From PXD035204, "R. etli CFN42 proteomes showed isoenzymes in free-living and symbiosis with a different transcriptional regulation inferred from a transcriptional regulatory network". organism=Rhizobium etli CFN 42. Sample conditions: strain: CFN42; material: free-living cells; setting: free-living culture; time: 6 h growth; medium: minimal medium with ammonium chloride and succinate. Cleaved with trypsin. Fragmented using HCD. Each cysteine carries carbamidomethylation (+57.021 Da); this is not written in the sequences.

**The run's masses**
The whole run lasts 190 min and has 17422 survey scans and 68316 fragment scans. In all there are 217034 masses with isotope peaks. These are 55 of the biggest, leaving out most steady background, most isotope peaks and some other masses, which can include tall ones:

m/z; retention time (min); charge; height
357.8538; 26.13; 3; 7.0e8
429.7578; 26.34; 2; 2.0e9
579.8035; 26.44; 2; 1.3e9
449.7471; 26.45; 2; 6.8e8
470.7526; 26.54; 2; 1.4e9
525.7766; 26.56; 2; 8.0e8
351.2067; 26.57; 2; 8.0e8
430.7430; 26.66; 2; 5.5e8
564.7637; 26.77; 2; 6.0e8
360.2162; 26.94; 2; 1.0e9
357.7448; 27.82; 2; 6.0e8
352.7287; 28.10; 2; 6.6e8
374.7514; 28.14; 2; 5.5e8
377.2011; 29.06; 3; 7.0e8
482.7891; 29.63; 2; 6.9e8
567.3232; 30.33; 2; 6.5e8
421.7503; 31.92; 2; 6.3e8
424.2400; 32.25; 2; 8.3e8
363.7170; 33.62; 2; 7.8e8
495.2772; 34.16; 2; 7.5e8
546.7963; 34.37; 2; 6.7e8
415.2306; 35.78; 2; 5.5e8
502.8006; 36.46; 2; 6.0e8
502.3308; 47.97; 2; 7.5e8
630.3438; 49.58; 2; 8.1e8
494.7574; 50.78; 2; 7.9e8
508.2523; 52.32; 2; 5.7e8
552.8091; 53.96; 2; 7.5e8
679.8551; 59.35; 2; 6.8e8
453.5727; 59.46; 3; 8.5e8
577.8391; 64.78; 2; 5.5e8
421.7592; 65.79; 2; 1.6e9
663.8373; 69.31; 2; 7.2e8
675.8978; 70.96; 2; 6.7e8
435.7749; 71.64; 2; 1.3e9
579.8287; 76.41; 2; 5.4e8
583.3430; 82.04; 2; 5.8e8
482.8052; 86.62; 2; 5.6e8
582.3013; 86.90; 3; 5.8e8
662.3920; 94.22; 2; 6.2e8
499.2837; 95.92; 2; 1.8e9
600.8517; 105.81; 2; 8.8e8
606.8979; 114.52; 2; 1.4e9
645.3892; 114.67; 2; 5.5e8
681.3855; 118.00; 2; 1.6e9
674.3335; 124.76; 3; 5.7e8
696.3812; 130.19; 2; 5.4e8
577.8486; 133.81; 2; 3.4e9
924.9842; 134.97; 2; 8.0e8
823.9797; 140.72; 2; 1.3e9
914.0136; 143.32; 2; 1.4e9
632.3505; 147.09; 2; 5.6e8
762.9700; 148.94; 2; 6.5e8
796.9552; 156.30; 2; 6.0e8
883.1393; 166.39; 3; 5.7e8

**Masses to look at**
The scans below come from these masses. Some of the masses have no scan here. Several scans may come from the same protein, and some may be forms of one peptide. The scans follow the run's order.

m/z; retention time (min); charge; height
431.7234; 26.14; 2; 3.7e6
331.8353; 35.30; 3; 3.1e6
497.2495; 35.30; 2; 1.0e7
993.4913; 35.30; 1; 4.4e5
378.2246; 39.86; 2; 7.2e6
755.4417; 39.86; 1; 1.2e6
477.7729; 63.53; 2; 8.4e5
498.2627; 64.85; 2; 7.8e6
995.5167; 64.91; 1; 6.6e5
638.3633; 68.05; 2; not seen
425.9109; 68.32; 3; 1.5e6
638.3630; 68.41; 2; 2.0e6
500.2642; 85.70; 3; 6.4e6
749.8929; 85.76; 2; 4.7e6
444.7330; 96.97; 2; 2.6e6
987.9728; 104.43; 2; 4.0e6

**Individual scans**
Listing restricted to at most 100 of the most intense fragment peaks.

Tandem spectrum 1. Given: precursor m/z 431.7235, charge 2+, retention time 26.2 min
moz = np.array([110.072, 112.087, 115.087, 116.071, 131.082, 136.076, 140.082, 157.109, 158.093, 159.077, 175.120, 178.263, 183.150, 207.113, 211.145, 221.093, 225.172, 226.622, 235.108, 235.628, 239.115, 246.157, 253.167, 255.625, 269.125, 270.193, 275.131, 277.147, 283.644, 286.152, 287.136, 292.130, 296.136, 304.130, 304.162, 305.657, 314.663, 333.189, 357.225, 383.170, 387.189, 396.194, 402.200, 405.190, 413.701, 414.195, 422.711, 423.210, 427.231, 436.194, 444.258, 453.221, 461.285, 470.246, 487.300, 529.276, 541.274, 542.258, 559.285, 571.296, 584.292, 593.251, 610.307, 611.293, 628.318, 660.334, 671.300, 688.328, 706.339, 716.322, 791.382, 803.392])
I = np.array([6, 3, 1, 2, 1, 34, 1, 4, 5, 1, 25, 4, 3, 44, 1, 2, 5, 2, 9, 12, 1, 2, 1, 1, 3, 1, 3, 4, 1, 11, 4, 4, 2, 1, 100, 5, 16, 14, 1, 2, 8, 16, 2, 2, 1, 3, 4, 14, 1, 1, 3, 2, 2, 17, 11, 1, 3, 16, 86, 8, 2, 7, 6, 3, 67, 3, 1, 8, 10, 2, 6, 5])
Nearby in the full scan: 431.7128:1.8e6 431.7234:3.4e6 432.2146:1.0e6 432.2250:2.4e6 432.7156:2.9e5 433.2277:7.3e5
Marked peaks: 175.120 = y1+ +R; 304.162 = y2+ +E; 593.251 = y5+ +SSD; 706.339 = y6+ +I; 270.193 = b2+ +RI; 357.225 = b3+ +S; 444.258 = b4+ +S; 559.285 = b5+ +D; 688.328 = b6+ +E; 157.109 = y1-H2O+; 158.093 = y1-NH3+; 286.152 = y2-H2O+; 287.136 = y2-NH3+; 253.167 = b2-NH3+; 427.231 = b4-NH3+; 541.274 = b5-H2O+; 542.258 = b5-NH3+; 671.300 = b6-NH3+; 660.334 = a6+; 423.210 = parent-NH3++; 112.087 = imm. R-NH3
First choice: RISSDER 99%
Source protein: Plasmid partitioning protein RepBf2 (repBf2, Q2JZ82)
Likely interfering peptide: AYGTHSAR (2+, m/z 431.71): 235.108 = b2+; 246.157 = y2+; 292.130 = b3+; 333.189 = y3+; 470.246 = y4+; 571.296 = y5+; 628.318 = y6+; 791.382 = y7+

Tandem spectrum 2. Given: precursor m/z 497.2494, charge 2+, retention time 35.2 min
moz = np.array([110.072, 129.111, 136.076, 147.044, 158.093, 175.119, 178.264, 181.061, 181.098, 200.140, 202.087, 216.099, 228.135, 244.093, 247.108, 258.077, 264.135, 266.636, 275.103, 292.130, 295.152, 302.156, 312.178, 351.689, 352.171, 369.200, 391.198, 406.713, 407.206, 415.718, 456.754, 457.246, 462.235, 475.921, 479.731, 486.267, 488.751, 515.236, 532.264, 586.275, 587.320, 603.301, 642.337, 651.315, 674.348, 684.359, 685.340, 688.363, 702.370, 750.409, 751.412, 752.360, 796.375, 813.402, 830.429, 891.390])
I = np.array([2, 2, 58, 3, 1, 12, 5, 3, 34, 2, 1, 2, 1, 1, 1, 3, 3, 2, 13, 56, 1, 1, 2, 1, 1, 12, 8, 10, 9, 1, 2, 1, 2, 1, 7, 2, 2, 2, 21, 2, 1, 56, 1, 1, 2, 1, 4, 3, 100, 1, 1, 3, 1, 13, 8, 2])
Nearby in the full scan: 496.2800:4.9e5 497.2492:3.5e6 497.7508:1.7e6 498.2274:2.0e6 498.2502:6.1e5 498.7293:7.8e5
Marked peaks: 175.119 = y1+ +R; 312.178 = y2+ +H; 369.200 = y3+ +G; 532.264 = y4+ +Y; 266.636 = y4++; 603.301 = y5+ +A; 302.156 = y5++; 702.370 = y6+ +V; 351.689 = y6++; 830.429 = y7+ +Q; 415.718 = y7++; 292.130 = b2+ +YQ; 391.198 = b3+ +V; 462.235 = b4+ +A; 158.093 = y1-NH3+; 295.152 = y2-NH3+; 352.171 = y3-NH3+; 515.236 = y4-NH3+; 586.275 = y5-NH3+; 685.340 = y6-NH3+; 813.402 = y7-NH3+; 407.206 = y7-NH3++; 275.103 = b2-NH3+; 264.135 = a2+; 200.140 = internal QV-CO; 228.135 = internal QV; 110.072 = imm. H; 136.076 = imm. Y
First choice: YQVAYGHR 99%
Source protein: Plasmid partitioning protein RepBf2 (repBf2, Q2JZ82)

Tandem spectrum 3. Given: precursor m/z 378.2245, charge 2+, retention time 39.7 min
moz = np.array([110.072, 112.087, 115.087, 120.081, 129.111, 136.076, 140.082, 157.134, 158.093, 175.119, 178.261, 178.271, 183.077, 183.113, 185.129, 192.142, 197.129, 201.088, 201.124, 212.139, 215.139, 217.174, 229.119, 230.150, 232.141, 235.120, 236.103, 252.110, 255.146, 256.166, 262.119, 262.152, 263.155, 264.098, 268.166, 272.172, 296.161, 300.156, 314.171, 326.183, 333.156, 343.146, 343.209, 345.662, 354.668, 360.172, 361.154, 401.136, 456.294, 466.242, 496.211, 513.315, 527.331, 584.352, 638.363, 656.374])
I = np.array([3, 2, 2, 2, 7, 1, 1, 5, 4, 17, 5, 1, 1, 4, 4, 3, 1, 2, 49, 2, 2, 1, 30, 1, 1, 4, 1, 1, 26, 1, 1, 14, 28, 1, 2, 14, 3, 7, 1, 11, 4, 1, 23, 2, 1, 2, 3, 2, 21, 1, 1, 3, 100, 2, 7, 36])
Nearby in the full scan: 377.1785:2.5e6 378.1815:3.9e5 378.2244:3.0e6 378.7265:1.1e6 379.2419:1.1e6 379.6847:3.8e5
Marked peaks: 175.119 = y1+ +R; 272.172 = y2+ +P; 343.209 = y3+ +A; 456.294 = y4+ +I; 527.331 = y5+ +A; 656.374 = y6+ +E; 229.119 = b2+ +VE; 300.156 = b3+ +A; 158.093 = y1-NH3+; 255.146 = y2-NH3+; 326.183 = y3-NH3+; 638.363 = y6-H2O+; 201.124 = a2+; 157.134 = internal AI-CO; 183.077 = internal EA-H2O; 185.129 = internal AI; 201.088 = internal EA; 256.166 = internal AIA; 296.161 = internal EAI-H2O; 314.171 = internal EAI; 112.087 = imm. R-NH3
First choice: VEAIAPR 99%
Source protein: Plasmid partitioning protein RepBf2 (repBf2, Q2JZ82)

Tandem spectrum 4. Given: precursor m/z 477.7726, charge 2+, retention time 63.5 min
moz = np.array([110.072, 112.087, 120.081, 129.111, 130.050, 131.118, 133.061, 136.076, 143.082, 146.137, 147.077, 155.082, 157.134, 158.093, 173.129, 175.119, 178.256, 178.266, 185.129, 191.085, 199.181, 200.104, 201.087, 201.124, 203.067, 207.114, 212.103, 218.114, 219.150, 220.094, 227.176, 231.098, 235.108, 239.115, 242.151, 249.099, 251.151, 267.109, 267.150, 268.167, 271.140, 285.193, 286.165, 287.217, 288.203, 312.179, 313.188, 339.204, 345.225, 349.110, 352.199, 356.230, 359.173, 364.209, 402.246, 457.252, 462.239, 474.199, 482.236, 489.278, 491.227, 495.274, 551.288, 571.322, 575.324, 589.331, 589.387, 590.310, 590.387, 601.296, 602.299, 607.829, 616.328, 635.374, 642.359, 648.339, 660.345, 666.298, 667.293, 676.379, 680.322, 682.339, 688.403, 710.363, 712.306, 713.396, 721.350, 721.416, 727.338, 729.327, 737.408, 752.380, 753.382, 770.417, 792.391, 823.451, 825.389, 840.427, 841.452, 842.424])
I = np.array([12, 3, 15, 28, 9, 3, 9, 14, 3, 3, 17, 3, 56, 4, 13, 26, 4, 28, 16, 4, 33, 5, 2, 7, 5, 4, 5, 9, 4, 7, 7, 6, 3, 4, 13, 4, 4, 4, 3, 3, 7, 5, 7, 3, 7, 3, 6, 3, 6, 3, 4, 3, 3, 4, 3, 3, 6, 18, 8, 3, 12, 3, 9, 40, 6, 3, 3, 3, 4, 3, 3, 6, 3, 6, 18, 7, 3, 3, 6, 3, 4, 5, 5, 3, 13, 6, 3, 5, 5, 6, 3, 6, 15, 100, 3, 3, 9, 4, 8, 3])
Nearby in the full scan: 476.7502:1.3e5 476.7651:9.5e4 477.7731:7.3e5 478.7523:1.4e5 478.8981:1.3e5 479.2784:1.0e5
Marked peaks: 175.119 = y1+ +R; 345.225 = y3+ +IG; 571.322 = y5+ +PE; 286.165 = y5++; 642.359 = y6+ +A; 713.396 = y7+ +A; 770.417 = y8+ +G; 185.129 = b2+ +AI; 242.151 = b3+ +G; 313.188 = b4+ +A; 158.093 = y1-NH3+; 157.134 = a2+; 285.193 = a4+; 200.104 = internal GAA; 112.087 = imm. R-NH3
First choice: AIGAAPEIGR 98%
Source protein: Plasmid partitioning protein RepBf2 (repBf2, Q2JZ82)

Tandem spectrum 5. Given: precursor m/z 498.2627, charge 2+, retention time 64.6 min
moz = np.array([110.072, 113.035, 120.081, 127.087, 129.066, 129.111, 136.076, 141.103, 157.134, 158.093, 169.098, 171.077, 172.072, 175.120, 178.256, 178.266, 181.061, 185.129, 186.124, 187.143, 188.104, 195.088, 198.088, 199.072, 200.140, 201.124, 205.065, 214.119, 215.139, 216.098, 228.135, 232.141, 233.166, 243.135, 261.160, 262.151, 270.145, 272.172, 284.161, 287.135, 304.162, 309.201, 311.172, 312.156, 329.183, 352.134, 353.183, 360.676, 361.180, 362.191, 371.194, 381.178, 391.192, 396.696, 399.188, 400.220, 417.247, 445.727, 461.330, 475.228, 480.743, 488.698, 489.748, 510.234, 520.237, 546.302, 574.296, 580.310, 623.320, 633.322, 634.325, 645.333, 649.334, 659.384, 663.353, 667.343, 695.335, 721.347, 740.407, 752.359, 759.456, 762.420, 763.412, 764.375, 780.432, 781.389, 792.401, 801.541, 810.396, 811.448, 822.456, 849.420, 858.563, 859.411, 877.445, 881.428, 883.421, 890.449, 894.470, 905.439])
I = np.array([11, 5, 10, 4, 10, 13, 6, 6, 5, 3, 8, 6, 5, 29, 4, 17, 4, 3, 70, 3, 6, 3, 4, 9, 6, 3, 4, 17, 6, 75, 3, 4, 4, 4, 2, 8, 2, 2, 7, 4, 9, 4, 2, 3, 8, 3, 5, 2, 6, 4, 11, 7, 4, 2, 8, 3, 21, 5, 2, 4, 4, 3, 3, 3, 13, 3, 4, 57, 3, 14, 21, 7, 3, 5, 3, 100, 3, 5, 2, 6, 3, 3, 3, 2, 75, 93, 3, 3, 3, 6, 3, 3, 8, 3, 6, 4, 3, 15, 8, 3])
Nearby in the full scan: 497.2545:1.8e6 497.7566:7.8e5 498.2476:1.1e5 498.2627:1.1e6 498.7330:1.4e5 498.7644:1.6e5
Marked peaks: 175.120 = y1+ +R; 304.162 = y2+ +E; 417.247 = y3+ +I; 580.310 = y4+ +Y; 667.343 = y5+ +S; 780.432 = y6+ +L; 894.470 = y7+ +N; 216.098 = b2+ +TN; 329.183 = b3+ +L; 158.093 = y1-NH3+; 287.135 = y2-NH3+; 400.220 = y3-NH3+; 649.334 = y5-H2O+; 762.420 = y6-H2O+; 877.445 = y7-NH3+; 198.088 = b2-H2O+; 199.072 = b2-NH3+; 311.172 = b3-H2O+; 312.156 = b3-NH3+; 399.188 = b4-NH3+; 188.104 = a2+; 489.748 = parent-NH3++; 200.140 = internal NL-CO; 201.124 = internal LS; 215.139 = internal IE-CO; 228.135 = internal NL; 243.135 = internal IE; 136.076 = imm. Y
First choice: TNLSYIER 99%
Source protein: Plasmid partitioning protein RepBf2 (repBf2, Q2JZ82)

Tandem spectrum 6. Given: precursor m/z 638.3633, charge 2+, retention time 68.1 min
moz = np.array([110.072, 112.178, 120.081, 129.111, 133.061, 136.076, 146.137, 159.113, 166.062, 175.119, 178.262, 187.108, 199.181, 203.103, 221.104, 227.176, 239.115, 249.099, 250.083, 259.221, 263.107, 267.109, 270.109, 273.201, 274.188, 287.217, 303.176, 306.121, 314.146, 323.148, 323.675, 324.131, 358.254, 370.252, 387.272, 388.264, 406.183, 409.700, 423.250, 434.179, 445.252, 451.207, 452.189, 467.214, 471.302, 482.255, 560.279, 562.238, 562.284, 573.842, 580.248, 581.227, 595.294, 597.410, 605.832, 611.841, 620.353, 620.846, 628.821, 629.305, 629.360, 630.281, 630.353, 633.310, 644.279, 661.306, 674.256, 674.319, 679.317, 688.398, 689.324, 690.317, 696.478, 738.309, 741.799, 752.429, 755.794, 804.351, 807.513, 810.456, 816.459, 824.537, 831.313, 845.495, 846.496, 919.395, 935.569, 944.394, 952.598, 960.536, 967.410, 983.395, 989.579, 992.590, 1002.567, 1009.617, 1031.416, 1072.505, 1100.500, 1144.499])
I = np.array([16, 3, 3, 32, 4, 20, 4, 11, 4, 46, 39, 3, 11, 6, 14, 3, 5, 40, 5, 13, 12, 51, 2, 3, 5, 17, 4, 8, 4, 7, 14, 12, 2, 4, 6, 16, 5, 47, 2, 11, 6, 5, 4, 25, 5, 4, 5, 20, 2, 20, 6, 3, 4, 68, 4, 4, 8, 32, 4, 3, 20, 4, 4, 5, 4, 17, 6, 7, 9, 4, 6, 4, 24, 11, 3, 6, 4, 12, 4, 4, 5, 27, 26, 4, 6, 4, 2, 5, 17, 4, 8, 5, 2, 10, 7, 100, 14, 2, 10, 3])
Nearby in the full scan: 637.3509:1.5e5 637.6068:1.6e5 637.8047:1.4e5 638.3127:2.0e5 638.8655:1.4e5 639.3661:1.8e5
Marked peaks: 175.119 = y1+ +R; 274.188 = y2+ +V; 387.272 = y3+ +L; 597.410 = y5+ +PI; 696.478 = y6+ +V; 824.537 = y7+ +Q; 952.598 = y8+ +Q; 1009.617 = y9+ +G; 573.842 = y10++ +H; 267.109 = b2+ +EH; 324.131 = b3+ +G; 452.189 = b4+ +Q; 580.248 = b5+ +Q; 679.317 = b6+ +V; 807.513 = y7-NH3+; 935.569 = y8-NH3+; 992.590 = y9-NH3+; 249.099 = b2-H2O+; 306.121 = b3-H2O+; 434.179 = b4-H2O+; 562.238 = b5-H2O+; 661.306 = b6-H2O+; 239.115 = a2+; 629.360 = parent-H2O++; 199.181 = internal IL-CO; 227.176 = internal IL; 314.146 = internal GQQ; 323.148 = internal HGQ; 451.207 = internal HGQQ; 110.072 = imm. H
First choice: EHGQQVPILVR 99%
Source protein: Plasmid partitioning protein RepBf2 (repBf2, Q2JZ82)

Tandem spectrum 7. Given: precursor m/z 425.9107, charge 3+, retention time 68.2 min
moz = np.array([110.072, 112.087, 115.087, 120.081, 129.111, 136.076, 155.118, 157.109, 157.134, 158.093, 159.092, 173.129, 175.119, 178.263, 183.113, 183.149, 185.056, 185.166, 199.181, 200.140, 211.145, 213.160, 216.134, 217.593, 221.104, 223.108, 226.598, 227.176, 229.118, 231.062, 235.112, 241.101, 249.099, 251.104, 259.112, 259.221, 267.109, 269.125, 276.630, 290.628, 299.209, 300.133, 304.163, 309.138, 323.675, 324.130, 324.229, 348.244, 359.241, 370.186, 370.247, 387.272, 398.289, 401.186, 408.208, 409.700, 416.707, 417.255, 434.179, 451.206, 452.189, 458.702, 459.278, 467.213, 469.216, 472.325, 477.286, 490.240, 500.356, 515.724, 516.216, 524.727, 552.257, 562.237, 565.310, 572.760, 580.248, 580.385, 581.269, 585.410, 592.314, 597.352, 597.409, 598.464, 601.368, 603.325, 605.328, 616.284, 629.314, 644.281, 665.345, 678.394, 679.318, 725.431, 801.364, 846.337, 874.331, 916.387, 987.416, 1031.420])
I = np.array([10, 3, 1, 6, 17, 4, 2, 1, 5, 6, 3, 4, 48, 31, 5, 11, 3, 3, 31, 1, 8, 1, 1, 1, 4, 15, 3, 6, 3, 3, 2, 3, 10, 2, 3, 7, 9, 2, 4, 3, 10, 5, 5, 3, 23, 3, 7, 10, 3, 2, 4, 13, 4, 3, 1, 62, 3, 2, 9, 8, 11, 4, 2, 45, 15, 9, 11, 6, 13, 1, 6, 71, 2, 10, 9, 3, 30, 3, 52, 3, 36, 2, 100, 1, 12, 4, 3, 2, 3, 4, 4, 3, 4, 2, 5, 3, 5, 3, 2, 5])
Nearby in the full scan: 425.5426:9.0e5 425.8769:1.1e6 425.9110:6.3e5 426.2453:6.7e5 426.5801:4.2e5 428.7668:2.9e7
Same neutral mass as scan 6, at another charge and at about the same time. Recurring here: that scan's b2+, b3+, b4+, b5+, b6+, y1+, y3+ and y5+.
Marked peaks: 175.119 = y1+ +R; 387.272 = y3+ +LV; 500.356 = y4+ +I; 597.409 = y5+ +P; 299.209 = y5++; 267.109 = b2+ +EH; 324.130 = b3+ +G; 452.189 = b4+ +Q; 226.598 = b4++; 580.248 = b5+ +Q; 290.628 = b5++; 679.318 = b6+ +V; 157.109 = y1-H2O+; 158.093 = y1-NH3+; 370.247 = y3-NH3+; 580.385 = y5-NH3+; 249.099 = b2-H2O+; 434.179 = b4-H2O+; 217.593 = b4-H2O++; 562.237 = b5-H2O+; 552.257 = a5+; 324.229 = internal PIL; 451.206 = internal HGQQ; 110.072 = imm. H; 112.087 = imm. R-NH3
First choice: EHGQQVPILVR 99%
Source protein: Plasmid partitioning protein RepBf2 (repBf2, Q2JZ82)

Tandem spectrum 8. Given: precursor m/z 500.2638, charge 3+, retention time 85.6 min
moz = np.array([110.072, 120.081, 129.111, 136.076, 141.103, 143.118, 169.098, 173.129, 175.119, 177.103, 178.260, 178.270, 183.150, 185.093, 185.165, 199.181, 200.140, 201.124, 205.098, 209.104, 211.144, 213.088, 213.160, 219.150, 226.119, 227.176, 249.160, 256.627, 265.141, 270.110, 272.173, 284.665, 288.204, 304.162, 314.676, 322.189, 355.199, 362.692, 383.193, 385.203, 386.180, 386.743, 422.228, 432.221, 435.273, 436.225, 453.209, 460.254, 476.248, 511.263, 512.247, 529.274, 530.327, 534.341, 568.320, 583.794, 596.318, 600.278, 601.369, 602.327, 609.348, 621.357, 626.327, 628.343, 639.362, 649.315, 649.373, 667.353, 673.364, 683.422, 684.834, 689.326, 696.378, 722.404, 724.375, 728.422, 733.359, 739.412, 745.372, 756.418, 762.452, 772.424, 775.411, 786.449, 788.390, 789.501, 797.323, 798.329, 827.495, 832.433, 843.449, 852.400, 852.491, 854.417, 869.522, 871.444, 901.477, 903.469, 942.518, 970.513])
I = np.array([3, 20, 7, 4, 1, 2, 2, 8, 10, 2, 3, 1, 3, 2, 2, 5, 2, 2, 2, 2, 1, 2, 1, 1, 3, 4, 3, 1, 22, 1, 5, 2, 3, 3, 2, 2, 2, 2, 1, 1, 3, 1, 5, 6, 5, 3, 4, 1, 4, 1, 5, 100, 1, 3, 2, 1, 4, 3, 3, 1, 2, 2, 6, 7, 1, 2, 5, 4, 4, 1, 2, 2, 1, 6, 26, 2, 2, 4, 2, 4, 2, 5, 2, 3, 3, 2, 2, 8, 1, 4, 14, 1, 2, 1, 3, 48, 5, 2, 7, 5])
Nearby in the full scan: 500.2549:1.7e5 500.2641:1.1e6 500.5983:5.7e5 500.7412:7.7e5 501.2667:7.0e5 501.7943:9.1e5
Marked peaks: 175.119 = y1+ +R; 304.162 = y2+ +E; 432.221 = y3+ +Q; 529.274 = y4+ +P; 265.141 = y4++; 628.343 = y5+ +V; 314.676 = y5++; 775.411 = y6+ +F; 832.433 = y7+ +G; 903.469 = y8+ +A; 386.180 = b3+ +DNR; 596.318 = b5+ +PI; 667.353 = b6+ +A; 724.375 = b7+ +G; 362.692 = b7++; 871.444 = b8+ +F; 436.225 = b8++; 970.513 = b9+ +V; 511.263 = y4-H2O+; 512.247 = y4-NH3+; 256.627 = y4-NH3++; 854.417 = b8-NH3+; 568.320 = a5+; 639.362 = a6+; 696.378 = a7+; 843.449 = a8+; 942.518 = a9+; 177.103 = internal GF-CO; 183.150 = internal PI-CO; 205.098 = internal GF; 211.144 = internal PI; 226.119 = internal PQ; 120.081 = imm. F
First choice: DNRPIAGFVPQER 99%
Source protein: Plasmid partitioning protein RepBf2 (repBf2, Q2JZ82)

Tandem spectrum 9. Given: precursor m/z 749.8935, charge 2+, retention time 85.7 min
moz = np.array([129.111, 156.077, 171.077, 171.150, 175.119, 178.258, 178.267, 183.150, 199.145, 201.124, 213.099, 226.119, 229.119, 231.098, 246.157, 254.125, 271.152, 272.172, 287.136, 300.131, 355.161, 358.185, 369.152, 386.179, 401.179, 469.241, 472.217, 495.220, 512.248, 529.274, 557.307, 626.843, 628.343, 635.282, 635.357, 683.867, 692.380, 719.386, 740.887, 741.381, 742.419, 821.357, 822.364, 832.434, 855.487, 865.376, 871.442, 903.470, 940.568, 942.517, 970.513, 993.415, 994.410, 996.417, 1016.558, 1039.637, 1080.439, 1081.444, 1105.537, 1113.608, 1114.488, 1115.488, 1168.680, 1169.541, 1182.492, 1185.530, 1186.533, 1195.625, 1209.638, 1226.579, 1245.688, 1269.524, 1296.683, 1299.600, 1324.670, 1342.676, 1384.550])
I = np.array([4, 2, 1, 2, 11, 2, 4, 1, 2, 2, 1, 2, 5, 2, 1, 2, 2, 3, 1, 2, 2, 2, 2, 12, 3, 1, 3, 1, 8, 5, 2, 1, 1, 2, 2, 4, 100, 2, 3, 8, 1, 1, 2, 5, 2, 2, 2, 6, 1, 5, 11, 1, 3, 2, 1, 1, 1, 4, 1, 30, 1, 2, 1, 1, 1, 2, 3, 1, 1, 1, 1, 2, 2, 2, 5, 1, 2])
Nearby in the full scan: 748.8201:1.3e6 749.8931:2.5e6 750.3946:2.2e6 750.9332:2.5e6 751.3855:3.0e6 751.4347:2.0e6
The same neutral mass as scan 8, at another charge and at about the same time. The peaks in common include scan 8's b3+, b8+, b9+, y1+, y4+, y5+, y7+ and y8+.
Marked peaks: 175.119 = y1+ +R; 529.274 = y4+ +PQE; 628.343 = y5+ +V; 832.434 = y7+ +GF; 903.470 = y8+ +A; 1016.558 = y9+ +I; 1113.608 = y10+ +P; 557.307 = y10++; 635.357 = y11++ +R; 692.380 = y12++ +N; 386.179 = b3+ +DNR; 871.442 = b8+; 970.513 = b9+ +V; 1195.625 = b11+ +PQ; 1324.670 = b12+ +E; 287.136 = y2-NH3+; 512.248 = y4-NH3+; 626.843 = y11-NH3++; 683.867 = y12-NH3++; 369.152 = b3-NH3+; 358.185 = a3+; 942.517 = a9+; 740.887 = parent-H2O++; 741.381 = parent-NH3++; 226.119 = internal PQ; 271.152 = internal NR; 355.161 = internal PQE
First choice: DNRPIAGFVPQER 99%
Source protein: Plasmid partitioning protein RepBf2 (repBf2, Q2JZ82)

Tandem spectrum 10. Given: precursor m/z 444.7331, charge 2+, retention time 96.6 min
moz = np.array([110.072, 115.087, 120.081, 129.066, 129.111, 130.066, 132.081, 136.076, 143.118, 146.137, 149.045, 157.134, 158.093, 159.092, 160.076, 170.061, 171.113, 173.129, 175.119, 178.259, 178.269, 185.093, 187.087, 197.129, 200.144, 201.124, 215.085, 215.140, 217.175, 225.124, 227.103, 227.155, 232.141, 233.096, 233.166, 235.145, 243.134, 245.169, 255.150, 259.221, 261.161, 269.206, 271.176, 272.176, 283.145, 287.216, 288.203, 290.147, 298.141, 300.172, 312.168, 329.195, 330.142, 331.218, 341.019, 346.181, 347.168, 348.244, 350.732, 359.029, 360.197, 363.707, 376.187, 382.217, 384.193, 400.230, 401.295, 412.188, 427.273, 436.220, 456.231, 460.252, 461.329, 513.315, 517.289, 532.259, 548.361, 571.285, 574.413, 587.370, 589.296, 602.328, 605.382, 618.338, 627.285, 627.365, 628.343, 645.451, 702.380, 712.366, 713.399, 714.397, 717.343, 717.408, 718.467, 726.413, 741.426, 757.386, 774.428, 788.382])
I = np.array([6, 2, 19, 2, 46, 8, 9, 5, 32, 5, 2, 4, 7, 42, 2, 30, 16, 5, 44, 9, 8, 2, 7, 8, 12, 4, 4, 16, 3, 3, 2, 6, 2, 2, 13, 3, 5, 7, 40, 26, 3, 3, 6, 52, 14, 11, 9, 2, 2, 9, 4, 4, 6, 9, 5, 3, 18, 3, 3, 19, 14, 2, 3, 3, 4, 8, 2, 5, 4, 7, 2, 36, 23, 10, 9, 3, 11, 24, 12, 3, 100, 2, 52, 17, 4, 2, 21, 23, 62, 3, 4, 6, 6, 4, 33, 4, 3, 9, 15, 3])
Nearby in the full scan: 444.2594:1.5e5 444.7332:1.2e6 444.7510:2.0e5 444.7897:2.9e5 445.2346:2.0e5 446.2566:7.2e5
Marked peaks: 175.119 = y1+ +R; 290.147 = y2+ +D; 347.168 = y3+ +G; 460.252 = y4+ +L; 589.296 = y5+ +E; 702.380 = y6+ +L; 300.172 = b2+ +WL; 158.093 = y1-NH3+; 330.142 = y3-NH3+; 571.285 = y5-H2O+; 272.176 = a2+; 436.220 = parent-NH3++; 159.092 = imm. W
First choice: WLELGDR 99%
Source protein: Plasmid partitioning protein RepBf2 (repBf2, Q2JZ82)

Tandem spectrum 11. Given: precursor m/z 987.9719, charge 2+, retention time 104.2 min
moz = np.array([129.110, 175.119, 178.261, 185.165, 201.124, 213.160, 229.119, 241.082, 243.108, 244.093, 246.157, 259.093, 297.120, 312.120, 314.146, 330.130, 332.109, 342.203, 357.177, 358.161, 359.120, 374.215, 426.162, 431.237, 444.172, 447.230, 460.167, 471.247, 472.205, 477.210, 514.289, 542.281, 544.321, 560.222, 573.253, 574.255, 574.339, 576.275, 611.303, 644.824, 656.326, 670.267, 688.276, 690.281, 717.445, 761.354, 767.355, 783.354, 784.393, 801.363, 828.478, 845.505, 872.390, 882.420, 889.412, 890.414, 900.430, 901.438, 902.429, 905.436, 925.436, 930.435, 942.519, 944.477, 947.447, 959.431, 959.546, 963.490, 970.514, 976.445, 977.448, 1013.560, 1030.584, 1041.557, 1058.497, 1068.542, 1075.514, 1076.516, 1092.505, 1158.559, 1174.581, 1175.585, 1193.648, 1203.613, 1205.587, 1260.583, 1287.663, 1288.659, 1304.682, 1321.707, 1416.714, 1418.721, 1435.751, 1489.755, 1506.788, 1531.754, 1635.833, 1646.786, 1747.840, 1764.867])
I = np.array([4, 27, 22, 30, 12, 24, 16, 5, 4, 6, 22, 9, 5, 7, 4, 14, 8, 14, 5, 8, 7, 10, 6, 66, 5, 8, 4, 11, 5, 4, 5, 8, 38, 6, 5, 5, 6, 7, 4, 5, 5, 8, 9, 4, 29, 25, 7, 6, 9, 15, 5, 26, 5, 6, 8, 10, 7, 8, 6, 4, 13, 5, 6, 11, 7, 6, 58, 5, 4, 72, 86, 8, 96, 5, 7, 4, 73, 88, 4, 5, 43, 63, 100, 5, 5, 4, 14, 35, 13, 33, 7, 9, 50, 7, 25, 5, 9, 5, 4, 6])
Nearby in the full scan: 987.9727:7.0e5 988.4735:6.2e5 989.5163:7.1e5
Marked peaks: 175.119 = y1+ +R; 246.157 = y2+ +A; 447.230 = y4+ +NS; 576.275 = y5+ +E; 761.354 = y7+ +GQ; 889.412 = y8+ +Q; 976.445 = y9+ +S; 1075.514 = y10+ +V; 1174.581 = y11+ +V; 1287.663 = y12+ +L; 229.119 = b2+ +DL; 560.222 = b5+ +TDD; 688.276 = b6+ +Q; 801.363 = b7+ +L; 900.430 = b8+ +V; 872.390 = y8-NH3+; 1058.497 = y10-NH3+; 670.267 = b6-H2O+; 783.354 = b7-H2O+; 882.420 = b8-H2O+; 201.124 = a2+; 314.146 = internal QGQ; 332.109 = internal TDD; 357.177 = internal DQL; 359.120 = internal DDQ; 460.167 = internal TDDQ; 472.205 = internal DDQL; 977.448 = y9+ M+1; 1076.516 = y10+ M+1
First choice: DLTDDQLVVSQGQENSAR 99%
Source protein: Plasmid partitioning protein RepBf2 (repBf2, Q2JZ82)

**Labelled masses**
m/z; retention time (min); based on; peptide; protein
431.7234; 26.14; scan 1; RISSDER; repBf2
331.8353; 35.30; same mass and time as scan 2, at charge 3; YQVAYGHR; repBf2
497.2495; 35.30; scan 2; YQVAYGHR; repBf2
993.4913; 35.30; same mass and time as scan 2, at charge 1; YQVAYGHR; repBf2
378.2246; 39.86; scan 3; VEAIAPR; repBf2
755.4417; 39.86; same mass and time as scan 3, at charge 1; VEAIAPR; repBf2
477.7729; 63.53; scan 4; AIGAAPEIGR; repBf2
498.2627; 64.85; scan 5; TNLSYIER; repBf2
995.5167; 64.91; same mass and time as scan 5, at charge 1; TNLSYIER; repBf2
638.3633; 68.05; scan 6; EHGQQVPILVR; repBf2
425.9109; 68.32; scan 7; EHGQQVPILVR; repBf2
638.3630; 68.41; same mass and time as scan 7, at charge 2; EHGQQVPILVR; repBf2
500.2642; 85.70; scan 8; DNRPIAGFVPQER; repBf2
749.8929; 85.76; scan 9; DNRPIAGFVPQER; repBf2
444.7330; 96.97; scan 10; WLELGDR; repBf2
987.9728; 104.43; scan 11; DLTDDQLVVSQGQENSAR; repBf2

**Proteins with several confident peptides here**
- Scans 1, 2, 3, 4, 5, 6, 7, 8, 9, 10 and 11: 9 peptides of Plasmid partitioning protein RepBf2 (repBf2, Q2JZ82). These scans cover residues 17-36, 104-114, 123-130, 148-173, 218-227, 230-236 and 256-262 of its 333 residues.